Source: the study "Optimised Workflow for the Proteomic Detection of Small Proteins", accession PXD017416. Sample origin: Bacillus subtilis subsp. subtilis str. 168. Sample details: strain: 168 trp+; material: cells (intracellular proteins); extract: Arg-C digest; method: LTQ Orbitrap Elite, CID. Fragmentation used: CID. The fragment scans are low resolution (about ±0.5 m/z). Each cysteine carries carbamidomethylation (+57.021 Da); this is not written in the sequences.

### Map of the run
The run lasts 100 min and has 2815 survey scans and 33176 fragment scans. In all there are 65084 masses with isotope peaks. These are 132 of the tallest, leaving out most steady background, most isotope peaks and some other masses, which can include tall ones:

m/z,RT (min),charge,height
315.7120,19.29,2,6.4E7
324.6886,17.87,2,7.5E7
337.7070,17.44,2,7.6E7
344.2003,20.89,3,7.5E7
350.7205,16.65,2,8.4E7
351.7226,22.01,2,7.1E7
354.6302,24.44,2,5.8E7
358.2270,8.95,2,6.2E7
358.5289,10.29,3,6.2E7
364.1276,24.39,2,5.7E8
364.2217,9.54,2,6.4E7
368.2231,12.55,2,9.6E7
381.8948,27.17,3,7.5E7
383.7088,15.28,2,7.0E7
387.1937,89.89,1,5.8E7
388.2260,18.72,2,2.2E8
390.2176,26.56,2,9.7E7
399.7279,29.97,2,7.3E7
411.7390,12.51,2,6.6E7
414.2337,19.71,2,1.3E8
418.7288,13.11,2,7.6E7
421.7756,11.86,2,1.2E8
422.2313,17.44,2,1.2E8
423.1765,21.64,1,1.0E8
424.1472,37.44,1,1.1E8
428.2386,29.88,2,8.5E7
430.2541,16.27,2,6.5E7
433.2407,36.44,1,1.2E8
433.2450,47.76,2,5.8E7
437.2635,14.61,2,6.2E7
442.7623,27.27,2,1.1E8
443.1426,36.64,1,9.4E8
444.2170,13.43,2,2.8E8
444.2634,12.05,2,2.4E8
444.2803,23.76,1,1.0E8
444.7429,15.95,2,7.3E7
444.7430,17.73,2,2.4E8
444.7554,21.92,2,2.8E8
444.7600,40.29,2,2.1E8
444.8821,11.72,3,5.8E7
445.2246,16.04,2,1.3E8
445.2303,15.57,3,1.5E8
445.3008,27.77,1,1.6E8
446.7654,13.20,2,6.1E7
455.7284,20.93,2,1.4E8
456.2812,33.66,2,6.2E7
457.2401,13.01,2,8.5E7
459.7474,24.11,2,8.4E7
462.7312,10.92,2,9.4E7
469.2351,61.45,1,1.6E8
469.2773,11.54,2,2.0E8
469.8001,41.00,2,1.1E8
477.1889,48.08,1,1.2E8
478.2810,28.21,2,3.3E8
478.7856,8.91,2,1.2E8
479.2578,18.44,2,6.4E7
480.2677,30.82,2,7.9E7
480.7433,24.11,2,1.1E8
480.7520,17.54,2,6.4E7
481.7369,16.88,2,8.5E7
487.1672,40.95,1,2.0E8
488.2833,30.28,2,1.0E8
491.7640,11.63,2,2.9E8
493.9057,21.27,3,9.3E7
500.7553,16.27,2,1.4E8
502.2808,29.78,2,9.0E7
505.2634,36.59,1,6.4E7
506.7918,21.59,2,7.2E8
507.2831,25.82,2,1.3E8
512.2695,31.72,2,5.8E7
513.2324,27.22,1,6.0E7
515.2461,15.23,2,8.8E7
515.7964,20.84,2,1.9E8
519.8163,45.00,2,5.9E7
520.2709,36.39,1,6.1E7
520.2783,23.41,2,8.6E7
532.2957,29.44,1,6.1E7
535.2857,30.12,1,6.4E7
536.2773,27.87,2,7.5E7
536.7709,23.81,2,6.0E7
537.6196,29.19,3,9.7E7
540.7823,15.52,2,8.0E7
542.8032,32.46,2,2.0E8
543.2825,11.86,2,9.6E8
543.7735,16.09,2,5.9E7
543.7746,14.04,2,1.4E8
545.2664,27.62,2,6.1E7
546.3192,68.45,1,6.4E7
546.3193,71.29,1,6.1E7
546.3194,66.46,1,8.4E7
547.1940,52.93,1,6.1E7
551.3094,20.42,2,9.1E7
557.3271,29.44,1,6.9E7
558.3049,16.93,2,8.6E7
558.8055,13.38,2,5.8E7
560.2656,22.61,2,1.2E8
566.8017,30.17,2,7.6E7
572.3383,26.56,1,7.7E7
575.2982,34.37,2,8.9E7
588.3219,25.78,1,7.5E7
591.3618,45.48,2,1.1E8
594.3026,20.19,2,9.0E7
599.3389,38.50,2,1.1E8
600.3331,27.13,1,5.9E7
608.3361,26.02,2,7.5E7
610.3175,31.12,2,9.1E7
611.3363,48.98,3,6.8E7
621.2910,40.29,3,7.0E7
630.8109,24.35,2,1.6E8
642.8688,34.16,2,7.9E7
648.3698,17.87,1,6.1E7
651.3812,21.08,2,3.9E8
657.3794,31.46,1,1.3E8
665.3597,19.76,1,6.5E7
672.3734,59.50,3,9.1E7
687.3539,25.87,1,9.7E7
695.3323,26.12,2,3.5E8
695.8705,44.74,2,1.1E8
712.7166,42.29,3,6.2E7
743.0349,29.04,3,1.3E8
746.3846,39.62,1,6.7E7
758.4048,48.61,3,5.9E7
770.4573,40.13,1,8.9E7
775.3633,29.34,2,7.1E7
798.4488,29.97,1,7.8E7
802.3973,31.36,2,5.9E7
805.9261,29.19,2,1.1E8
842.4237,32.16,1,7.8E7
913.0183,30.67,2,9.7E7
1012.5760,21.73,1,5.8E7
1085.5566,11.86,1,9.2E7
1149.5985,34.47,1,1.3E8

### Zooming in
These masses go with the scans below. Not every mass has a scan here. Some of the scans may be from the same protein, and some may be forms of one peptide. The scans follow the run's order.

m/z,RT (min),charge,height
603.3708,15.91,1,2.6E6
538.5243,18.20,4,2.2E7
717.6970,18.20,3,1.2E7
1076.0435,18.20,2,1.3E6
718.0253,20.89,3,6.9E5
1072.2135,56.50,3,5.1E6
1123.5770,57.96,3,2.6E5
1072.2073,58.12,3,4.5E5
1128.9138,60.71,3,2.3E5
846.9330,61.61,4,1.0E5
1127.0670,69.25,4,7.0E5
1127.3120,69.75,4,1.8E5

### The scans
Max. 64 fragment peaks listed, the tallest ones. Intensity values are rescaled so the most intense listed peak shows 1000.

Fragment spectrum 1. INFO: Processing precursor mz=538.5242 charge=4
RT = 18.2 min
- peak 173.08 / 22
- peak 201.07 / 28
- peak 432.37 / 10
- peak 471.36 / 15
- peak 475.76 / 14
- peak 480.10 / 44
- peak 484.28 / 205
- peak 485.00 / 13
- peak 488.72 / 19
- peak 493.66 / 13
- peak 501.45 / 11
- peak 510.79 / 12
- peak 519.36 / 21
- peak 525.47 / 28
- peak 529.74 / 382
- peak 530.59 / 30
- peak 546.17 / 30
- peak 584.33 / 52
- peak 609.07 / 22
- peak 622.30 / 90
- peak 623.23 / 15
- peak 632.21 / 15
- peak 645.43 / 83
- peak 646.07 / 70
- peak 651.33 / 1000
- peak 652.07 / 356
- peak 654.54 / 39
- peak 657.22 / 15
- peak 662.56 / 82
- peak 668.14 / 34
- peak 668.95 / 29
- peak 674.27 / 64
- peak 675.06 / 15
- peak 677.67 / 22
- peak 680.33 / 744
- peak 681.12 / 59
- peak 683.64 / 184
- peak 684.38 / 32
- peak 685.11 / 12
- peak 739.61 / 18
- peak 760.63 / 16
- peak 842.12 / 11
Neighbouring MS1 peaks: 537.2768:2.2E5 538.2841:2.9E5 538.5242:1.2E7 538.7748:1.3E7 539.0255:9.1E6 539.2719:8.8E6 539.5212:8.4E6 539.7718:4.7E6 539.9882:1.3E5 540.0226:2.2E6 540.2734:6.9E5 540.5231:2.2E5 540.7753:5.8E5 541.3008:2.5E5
Peptide call: LSSNNSASQKNMEKLSSGLR, probability 99%
Source protein: Flagellin (hag, P02968)
Ion assignments: b2 201.07; y5 519.36; y15^3 546.17; y17^3 or b18^3 622.30; y18-H2O^3 or y18-NH3^3 645.43; y18^3 651.33; b7 674.27; y19^3 680.33

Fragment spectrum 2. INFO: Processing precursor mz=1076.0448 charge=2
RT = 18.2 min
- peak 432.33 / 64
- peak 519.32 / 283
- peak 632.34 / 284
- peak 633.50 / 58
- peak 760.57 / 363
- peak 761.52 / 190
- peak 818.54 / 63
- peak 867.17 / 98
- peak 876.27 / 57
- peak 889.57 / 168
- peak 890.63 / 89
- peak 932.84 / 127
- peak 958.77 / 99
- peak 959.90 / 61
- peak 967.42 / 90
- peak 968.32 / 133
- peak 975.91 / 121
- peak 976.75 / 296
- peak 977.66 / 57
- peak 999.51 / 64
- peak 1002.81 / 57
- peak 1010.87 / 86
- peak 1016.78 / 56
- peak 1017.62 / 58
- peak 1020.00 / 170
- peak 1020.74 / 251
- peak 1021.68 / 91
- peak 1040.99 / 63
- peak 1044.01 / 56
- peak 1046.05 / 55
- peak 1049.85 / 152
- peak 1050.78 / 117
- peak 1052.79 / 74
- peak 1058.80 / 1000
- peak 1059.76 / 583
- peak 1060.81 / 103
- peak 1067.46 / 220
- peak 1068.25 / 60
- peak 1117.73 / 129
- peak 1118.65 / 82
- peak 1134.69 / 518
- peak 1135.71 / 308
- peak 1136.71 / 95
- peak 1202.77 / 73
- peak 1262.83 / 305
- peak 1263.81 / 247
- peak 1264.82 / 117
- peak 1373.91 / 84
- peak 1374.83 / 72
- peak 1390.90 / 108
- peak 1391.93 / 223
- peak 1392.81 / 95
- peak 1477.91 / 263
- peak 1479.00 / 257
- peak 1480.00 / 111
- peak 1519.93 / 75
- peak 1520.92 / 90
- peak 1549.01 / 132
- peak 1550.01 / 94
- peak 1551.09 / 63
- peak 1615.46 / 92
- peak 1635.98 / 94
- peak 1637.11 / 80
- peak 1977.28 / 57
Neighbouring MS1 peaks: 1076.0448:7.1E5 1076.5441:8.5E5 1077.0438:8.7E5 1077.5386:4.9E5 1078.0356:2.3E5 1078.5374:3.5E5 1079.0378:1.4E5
Peptide call: LSSNNSASQKNMEKLSSGLR, probability 99%
Source protein: Flagellin (hag, P02968)
Ion assignments: y4 432.33; y5 519.32; y6 or y11^2 632.34; y7 760.57; y15^2 818.54; b9 or y8 889.57; y17^2 or b18^2 932.84; b10-H2O 999.51; y9-H2O 1002.81; y19-H2O^2 1010.87; b10 1017.62; y19^2 1020.00; y9 1020.74; y9 M+1 1021.68; p-H2O^2 1067.46; y10-NH3 1117.73; y10-NH3 M+1 1118.65; y10 1134.69; y10 M+1 1135.71; y11 1262.83; y11 M+1 1263.81; y12-NH3 or b13-H2O 1373.91; y12 1390.90; b13 1391.93; b13 M+1 1392.81; y13 1477.91; y13 M+1 1479.00; b14 1519.93; y14 1549.01; y14 M+1 1550.01; y15 1635.98; y15 M+1 1637.11; b19 1977.28

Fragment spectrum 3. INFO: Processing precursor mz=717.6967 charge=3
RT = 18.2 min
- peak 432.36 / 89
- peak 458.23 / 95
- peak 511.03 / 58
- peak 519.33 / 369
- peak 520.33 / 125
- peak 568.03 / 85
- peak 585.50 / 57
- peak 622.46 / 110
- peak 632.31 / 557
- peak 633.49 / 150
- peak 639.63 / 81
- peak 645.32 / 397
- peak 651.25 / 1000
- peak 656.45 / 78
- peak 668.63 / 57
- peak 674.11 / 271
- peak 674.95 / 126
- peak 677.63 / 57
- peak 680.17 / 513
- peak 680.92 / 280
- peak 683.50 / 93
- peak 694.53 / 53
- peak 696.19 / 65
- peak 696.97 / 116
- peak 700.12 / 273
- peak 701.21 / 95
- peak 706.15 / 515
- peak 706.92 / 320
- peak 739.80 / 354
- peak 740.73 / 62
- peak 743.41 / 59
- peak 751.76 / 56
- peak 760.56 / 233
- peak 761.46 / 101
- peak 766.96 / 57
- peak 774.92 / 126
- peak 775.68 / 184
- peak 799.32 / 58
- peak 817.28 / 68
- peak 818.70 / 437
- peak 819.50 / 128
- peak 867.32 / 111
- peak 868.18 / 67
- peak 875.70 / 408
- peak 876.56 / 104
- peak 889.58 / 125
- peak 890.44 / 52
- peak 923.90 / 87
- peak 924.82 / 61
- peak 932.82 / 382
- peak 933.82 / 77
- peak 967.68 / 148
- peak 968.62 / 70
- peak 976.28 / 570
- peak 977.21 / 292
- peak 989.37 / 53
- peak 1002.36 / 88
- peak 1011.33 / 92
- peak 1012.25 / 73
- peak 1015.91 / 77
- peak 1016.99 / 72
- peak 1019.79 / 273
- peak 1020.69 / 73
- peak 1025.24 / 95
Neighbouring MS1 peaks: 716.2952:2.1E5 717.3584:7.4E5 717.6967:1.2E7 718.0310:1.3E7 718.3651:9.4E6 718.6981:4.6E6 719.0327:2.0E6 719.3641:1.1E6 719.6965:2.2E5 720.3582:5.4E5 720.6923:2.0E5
Same neutral mass as scan 1, in a different charge state and at about the same time. Shared peaks include scan 1's y5, y18^3 and y19^3.
Peptide call: LSSNNSASQKNMEKLSSGLR, probability 99%
Source protein: Flagellin (hag, P02968)
Ion assignments: y4 432.36; y5 519.33; y5 M+1 520.33; y10^2 568.03; y18^3 651.25; y19^3 680.17; y13^2 739.80; y7 or b14^2 760.56; y14^2 774.92; y15^2 818.70; y16^2 875.70; y8 889.58; y8 M+1 890.44; y17^2 or b18^2 932.82; y18^2 976.28; y19^2 1019.79

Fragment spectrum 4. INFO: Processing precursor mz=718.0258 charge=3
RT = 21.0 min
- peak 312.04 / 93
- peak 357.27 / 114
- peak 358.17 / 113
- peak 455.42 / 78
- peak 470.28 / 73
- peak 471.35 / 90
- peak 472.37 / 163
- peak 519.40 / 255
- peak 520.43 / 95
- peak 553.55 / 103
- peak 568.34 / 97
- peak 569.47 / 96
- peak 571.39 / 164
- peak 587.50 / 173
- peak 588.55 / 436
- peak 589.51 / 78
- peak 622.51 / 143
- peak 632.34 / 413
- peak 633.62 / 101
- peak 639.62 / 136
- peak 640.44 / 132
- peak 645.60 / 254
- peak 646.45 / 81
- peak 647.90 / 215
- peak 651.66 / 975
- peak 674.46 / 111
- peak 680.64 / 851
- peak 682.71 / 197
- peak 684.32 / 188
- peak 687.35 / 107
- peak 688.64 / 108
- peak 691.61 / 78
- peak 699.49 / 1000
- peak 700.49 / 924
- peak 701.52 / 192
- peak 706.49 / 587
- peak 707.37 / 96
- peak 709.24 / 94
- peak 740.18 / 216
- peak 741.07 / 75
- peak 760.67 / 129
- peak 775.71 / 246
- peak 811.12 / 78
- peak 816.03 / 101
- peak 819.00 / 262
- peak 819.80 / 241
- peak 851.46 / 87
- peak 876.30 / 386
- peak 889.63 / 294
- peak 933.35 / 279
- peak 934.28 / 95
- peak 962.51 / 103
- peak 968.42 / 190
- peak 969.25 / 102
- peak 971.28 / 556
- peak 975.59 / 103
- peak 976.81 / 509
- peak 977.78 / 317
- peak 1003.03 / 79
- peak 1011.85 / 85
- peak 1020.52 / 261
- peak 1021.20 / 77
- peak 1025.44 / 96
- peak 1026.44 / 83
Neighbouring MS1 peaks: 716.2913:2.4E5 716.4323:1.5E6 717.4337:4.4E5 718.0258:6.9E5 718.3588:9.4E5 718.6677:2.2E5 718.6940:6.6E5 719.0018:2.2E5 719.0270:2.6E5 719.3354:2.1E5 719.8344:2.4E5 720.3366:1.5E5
Compared with scan 2, the neutral mass is about 0.98 Da heavier. Shared peaks include scan 2's y5, y7 and y15^2.
Peptide call: LSSNNSASQKN(+0.98)MEKLSSGLR, probability 70% or LSSNNSASQ(+0.98)KNMEKLSSGLR, probability 25%
Source protein: Flagellin (hag, P02968)
Ion assignments for the leading candidate: y5 519.40; y5 M+1 520.43; y10^2 568.34; y18^3 651.66; b7 674.46; y19^3 680.64; y13^2 740.18; y7 760.67; y14^2 775.71; y15^2 819.00; y16^2 876.30; y8 889.63; y17^2 or b18^2 933.35; y18^2 976.81

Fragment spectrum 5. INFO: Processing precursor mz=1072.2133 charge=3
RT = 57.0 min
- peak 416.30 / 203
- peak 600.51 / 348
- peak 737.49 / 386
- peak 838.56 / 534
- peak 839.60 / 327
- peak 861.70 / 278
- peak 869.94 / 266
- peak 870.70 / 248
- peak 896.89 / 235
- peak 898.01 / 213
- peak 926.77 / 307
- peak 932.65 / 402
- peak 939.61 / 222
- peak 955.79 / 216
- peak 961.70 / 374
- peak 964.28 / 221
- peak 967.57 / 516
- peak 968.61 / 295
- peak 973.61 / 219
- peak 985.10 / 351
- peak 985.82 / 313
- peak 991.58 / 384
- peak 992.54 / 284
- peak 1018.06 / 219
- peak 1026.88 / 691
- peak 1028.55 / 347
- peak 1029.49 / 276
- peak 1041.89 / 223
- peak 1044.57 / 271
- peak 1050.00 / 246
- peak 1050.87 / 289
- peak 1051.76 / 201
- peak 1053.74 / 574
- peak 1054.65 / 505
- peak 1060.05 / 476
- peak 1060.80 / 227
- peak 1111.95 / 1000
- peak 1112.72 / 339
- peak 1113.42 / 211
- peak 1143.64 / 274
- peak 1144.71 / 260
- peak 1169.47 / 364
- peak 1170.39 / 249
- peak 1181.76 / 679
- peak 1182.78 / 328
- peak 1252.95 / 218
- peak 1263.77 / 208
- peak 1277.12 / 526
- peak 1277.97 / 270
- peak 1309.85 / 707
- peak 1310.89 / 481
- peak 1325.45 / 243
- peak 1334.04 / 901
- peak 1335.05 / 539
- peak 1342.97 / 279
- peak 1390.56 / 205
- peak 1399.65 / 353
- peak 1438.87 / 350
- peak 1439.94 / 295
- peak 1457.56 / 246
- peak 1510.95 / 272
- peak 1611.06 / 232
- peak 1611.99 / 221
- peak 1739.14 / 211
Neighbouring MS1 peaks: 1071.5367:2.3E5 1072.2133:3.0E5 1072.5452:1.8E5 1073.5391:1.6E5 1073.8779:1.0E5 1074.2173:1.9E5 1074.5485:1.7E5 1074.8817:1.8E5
Peptide call: DM(+15.99)ASKNSQDGISLIQTAEGALTETHAILQR, probability 99%
Source protein: a variant or close relative of Flagellin (hag, P02968)
Ion assignments: y3 416.30; y5 600.51; y6 737.49; y7 838.56; y7 M+1 839.60; y16^2 869.94; y17^2 926.77; y8 967.57; y8 M+1 968.61; y28^3 985.10; y19^2 1026.88; y21^2 1111.95; y22^2 1169.47; y10 1181.76; y10 M+1 1182.78; y11 1252.95; y24^2 1277.12; y12 1309.85; y12 M+1 1310.89; y25^2 1334.04; y13 1438.87; y13 M+1 1439.94; y15 1611.06; y15 M+1 1611.99; y16 1739.14

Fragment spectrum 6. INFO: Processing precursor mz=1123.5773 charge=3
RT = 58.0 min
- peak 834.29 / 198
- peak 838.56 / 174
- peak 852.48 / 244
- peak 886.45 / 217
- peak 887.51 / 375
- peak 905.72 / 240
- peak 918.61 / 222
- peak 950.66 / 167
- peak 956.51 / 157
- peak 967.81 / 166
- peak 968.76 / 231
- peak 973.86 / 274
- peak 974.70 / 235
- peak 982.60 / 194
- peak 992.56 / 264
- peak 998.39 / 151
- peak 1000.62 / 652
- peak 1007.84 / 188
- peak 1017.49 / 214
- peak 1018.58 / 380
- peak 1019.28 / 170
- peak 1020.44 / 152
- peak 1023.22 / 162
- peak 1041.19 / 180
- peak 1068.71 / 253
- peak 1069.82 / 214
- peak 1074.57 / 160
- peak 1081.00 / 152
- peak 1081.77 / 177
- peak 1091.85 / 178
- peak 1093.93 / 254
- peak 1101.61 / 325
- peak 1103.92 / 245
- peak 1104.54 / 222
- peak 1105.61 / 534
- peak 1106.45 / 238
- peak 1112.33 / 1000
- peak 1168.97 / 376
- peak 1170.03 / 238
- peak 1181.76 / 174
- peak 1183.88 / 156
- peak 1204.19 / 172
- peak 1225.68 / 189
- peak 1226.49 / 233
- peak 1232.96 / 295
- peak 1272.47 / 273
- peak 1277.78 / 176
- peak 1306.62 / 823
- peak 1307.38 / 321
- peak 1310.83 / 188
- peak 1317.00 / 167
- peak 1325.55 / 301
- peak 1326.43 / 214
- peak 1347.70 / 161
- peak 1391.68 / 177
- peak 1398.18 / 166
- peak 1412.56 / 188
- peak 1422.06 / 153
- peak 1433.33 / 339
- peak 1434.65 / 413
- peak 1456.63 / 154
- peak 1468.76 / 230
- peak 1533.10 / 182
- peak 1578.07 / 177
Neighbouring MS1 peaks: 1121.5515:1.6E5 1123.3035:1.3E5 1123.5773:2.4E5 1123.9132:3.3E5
Relative to scan 5, the neutral mass is about 154.09 Da heavier. Recurring here: that scan's y7, y10 and y22^2.
Peptide call: GLDMASKNSQDGISLIQTAEGALTETHAILQR, probability 90%
Source protein: a variant or close relative of Flagellin (hag, P02968)
Ion assignments: y7 838.56; b9-H2O 886.45; y9 1068.71; y9 M+1 1069.82; y22^2 1168.97; y10 1181.76

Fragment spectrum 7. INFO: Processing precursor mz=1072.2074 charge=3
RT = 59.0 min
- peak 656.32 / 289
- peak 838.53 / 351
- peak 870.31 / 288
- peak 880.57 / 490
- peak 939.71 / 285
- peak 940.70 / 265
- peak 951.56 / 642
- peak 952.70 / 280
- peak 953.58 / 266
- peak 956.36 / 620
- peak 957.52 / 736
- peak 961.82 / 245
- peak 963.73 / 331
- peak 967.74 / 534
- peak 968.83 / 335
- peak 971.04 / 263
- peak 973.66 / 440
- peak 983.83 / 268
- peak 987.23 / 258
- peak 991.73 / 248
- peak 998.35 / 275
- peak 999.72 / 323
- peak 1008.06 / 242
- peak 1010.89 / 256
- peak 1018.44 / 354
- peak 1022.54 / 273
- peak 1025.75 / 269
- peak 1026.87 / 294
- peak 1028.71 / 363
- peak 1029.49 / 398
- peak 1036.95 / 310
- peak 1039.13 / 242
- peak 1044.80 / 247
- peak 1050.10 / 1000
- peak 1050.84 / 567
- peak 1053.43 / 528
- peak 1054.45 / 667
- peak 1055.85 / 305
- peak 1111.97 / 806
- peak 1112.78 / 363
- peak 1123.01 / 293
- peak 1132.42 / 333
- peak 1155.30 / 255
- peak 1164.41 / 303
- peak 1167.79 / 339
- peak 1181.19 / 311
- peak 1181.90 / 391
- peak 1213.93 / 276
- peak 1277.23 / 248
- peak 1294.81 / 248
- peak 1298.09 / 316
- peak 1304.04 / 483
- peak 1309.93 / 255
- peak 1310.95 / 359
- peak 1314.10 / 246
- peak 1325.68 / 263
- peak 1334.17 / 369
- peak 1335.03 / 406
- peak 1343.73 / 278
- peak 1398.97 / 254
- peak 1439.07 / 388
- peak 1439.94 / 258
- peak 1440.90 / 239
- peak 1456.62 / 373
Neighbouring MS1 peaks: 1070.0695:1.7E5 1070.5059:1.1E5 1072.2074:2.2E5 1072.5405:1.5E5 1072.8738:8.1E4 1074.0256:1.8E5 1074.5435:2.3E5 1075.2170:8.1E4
The same precursor as scan 5, but 2 min later. Shared peaks include that scan's y8, y10, y12, y13, y16^2, y19^2, y21^2 and y25^2.
Peptide call: DM(+15.99)ASKNSQDGISLIQTAEGALTETHAILQR, probability 80%
Source protein: a variant or close relative of Flagellin (hag, P02968), if the peptide is right
Ion assignments: y7 838.53; y16^2 870.31; y8 967.74; y8 M+1 968.83; y19^2 1026.87; y21^2 1111.97; y10 1181.90; y12 1309.93; y25^2 1334.17; b26^2 1343.73; y13 1439.07; y13 M+1 1439.94

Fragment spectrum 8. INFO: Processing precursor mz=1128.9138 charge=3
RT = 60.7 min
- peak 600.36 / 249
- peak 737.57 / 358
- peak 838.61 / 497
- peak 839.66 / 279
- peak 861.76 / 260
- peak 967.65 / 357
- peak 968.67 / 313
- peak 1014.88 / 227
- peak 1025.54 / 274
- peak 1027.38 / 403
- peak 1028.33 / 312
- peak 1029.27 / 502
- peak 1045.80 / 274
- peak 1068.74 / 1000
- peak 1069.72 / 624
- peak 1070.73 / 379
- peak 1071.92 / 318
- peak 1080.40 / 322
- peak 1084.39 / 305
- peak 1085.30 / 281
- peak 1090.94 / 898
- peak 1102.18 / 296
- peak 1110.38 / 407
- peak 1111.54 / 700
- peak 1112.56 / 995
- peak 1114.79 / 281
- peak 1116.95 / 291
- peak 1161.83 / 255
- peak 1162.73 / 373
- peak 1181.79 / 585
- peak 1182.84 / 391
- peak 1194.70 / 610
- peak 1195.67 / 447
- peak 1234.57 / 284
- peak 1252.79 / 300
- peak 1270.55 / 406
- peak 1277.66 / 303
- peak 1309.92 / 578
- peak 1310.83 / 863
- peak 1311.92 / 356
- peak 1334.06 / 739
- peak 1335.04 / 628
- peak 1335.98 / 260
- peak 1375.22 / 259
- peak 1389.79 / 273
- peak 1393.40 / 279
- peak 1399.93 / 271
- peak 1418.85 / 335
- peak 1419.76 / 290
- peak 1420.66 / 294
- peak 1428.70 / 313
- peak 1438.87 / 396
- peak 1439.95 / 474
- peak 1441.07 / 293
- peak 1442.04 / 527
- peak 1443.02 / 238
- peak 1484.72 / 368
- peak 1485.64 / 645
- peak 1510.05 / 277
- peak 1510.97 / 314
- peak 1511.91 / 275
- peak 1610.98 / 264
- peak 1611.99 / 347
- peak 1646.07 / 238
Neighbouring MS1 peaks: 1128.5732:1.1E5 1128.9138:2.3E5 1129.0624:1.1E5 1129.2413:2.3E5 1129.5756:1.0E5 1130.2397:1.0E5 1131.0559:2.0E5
Compared with scan 6, the neutral mass is about 16.01 Da heavier. The peaks in common include scan 6's y7, y9 and y10.
Peptide call: GLDM(+15.99)ASKNSQDGISLIQTAEGALTETHAILQR, probability 99%
Source protein: a variant or close relative of Flagellin (hag, P02968)
Ion assignments: y5 600.36; y6 737.57; y7 838.61; y7 M+1 839.66; y8 967.65; y9 1068.74; y9 M+1 1069.72; y21^2 1111.54; y10 1181.79; y10 M+1 1182.84; y11 1252.79; y12 1309.92; y25^2 1334.06; b27^2 1393.40; b14 1420.66; b28^2 1428.70; y13 1438.87; b29^2 1485.64; y14 1510.05; y14 M+1 1510.97; y15 1610.98

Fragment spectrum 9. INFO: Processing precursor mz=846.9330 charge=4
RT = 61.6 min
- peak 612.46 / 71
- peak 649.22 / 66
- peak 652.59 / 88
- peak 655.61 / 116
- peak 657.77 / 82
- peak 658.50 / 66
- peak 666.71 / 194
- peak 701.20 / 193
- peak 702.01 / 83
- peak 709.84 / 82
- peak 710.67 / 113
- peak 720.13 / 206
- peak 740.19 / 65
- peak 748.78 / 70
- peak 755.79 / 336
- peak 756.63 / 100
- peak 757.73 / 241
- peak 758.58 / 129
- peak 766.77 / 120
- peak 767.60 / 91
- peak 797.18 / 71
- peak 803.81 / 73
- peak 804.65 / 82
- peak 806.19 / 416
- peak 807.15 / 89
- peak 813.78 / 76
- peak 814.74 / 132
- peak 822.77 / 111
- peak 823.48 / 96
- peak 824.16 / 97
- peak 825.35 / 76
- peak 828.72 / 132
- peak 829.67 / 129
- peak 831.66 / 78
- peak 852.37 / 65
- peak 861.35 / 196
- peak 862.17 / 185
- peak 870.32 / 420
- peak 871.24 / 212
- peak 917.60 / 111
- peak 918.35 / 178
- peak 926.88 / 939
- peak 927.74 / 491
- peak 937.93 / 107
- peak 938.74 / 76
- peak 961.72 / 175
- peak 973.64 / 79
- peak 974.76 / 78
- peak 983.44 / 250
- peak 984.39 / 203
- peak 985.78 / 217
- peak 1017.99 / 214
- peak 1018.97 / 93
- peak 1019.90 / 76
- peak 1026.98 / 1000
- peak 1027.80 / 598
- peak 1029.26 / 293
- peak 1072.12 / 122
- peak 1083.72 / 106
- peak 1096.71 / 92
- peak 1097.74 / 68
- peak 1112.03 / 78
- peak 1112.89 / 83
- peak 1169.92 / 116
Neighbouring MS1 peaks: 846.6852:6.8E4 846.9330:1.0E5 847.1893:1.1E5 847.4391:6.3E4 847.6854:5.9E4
Against scan 5, this peptide measures about 170.08 Da heavier. The peaks in common include that scan's y16^2, y17^2 and y19^2.
Peptide call: GLDM(+15.99)ASKNSQDGISLIQTAEGALTETHAILQR, probability 90%
Source protein: a variant or close relative of Flagellin (hag, P02968)
Ion assignments: y14^2 755.79; y15^2 806.19; b16^2 824.16; y16^2 870.32; y17^2 926.88; y19^2 1026.98

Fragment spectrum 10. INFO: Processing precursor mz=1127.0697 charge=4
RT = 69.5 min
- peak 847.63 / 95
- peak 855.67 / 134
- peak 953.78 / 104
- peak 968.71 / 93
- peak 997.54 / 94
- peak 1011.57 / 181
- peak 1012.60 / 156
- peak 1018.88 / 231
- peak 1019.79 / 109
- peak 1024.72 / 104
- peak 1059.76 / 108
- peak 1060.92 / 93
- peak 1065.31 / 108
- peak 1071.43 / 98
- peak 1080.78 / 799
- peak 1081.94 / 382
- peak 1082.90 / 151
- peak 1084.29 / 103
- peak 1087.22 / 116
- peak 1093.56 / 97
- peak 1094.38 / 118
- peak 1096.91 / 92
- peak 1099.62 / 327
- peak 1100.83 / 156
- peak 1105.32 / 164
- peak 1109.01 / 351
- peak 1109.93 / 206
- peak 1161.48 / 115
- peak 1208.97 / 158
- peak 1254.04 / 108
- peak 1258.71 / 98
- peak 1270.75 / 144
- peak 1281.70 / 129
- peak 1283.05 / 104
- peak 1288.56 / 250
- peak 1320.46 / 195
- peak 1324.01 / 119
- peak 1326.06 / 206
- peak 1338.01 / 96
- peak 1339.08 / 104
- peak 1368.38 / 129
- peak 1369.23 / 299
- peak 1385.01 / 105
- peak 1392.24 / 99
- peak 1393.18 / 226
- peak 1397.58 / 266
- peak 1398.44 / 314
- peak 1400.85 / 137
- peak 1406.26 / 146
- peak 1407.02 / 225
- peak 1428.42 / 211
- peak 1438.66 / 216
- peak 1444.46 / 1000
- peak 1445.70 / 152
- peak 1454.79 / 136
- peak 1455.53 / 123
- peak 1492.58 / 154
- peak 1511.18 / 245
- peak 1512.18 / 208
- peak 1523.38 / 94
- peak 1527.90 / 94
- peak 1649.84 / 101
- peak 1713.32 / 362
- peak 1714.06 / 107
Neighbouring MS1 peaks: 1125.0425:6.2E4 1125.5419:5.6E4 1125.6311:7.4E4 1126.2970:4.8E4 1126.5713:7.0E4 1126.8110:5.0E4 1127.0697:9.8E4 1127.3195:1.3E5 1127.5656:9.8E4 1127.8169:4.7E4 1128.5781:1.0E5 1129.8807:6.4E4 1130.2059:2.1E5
Peptide call: DVDMAKEM(+15.99)SDFTKNNILSQASQAMLAQANQQPQNVLQLLR, probability 45% or DVDM(+15.99)AKEMSDFTKNNILSQASQAMLAQANQQPQNVLQLLR, probability 35% or DVDMAKEMSDFTKNNILSQASQAM(+15.99)LAQANQQPQNVLQLLR, probability 10%
Source protein: a variant or close relative of Flagellin (hag, P02968)
Ion assignments for the leading candidate: y7 855.67; y9 1080.78; y9 M+1 1081.94; b25^2 1393.18; b39^3 1444.46; y14 1649.84; b31^2 1713.32

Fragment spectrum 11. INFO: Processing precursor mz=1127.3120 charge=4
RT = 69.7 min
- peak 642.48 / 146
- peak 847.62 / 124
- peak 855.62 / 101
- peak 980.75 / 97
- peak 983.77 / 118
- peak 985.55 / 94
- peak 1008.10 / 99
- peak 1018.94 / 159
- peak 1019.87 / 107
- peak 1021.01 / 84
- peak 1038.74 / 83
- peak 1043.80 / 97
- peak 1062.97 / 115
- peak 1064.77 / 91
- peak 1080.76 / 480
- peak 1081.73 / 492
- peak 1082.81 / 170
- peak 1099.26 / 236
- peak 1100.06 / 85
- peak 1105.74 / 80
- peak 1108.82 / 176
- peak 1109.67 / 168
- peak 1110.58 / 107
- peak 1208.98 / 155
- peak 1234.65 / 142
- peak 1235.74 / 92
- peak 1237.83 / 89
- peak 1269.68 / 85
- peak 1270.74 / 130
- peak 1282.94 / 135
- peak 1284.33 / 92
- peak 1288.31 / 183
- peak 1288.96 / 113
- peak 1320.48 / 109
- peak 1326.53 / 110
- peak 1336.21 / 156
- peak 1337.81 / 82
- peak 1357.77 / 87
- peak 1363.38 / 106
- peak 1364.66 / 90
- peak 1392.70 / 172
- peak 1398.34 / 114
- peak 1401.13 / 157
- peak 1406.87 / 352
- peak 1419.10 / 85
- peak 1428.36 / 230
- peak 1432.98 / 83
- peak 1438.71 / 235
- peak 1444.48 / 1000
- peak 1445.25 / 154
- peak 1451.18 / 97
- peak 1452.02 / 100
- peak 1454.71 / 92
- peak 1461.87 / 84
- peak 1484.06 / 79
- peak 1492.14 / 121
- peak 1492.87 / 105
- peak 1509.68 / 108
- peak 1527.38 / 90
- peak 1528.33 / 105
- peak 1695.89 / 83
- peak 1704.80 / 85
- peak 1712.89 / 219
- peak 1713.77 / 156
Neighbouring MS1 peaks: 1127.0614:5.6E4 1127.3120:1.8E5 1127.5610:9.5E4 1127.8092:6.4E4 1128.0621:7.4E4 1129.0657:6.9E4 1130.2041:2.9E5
Peptide call: DVDMAKEM(+15.99)SDFTKNNILSQASQAMLAQANQ(+0.98)QPQNVLQLLR, probability 20% or DVDMAKEM(+15.99)SDFTKNNILSQASQAMLAQANQQPQNVLQLLR as its M+1 isotope, probability 15% or DVDM(+15.99)AKEMSDFTKNNILSQASQAMLAQANQ(+0.98)QPQNVLQLLR, probability 15% or DVDMAKEM(+15.99)SDFTKNNILSQASQAMLAQAN(+0.98)QQPQNVLQLLR, probability 10%
Source protein: a variant or close relative of Flagellin (hag, P02968), if the peptide is right
Ion assignments for the leading candidate: y5 642.48; y7 855.62; y8 983.77; y9 1080.76; y10 1208.98; y23^2 1269.68; y24^2 1326.53; y11 1337.81; y12 1452.02; b27-H2O^2 1484.06; b27^2 1492.87; b28^2 1528.33

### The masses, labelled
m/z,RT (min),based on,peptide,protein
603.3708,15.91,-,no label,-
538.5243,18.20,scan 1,LSSNNSASQKNMEKLSSGLR,hag
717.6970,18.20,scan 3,LSSNNSASQKNMEKLSSGLR,hag
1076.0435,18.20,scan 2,LSSNNSASQKNMEKLSSGLR,hag
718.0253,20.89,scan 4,LSSNNSASQKN(+0.98)MEKLSSGLR (site uncertain),hag
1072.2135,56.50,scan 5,DM(+15.99)ASKNSQDGISLIQTAEGALTETHAILQR,a variant or close relative of hag
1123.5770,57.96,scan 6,GLDMASKNSQDGISLIQTAEGALTETHAILQR,a variant or close relative of hag
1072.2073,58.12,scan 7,DM(+15.99)ASKNSQDGISLIQTAEGALTETHAILQR (uncertain),"a variant or close relative of hag, if the peptide is right"
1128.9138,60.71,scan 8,GLDM(+15.99)ASKNSQDGISLIQTAEGALTETHAILQR,a variant or close relative of hag
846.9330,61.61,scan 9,GLDM(+15.99)ASKNSQDGISLIQTAEGALTETHAILQR,a variant or close relative of hag
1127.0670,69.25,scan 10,DVDMAKEM(+15.99)SDFTKNNILSQASQAMLAQANQQPQNVLQLLR (site uncertain),a variant or close relative of hag
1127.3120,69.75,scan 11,DVDMAKEM(+15.99)SDFTKNNILSQASQAMLAQANQ(+0.98)QPQNVLQLLR (only a guess),"a variant or close relative of hag, if the peptide is right"

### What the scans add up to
- Scans 1, 2, 3, 4, 5, 6, 8, 9 and 10: 4 peptides of Flagellin (hag, P02968) or of its close relatives. Scans 7 and 11 may belong here too.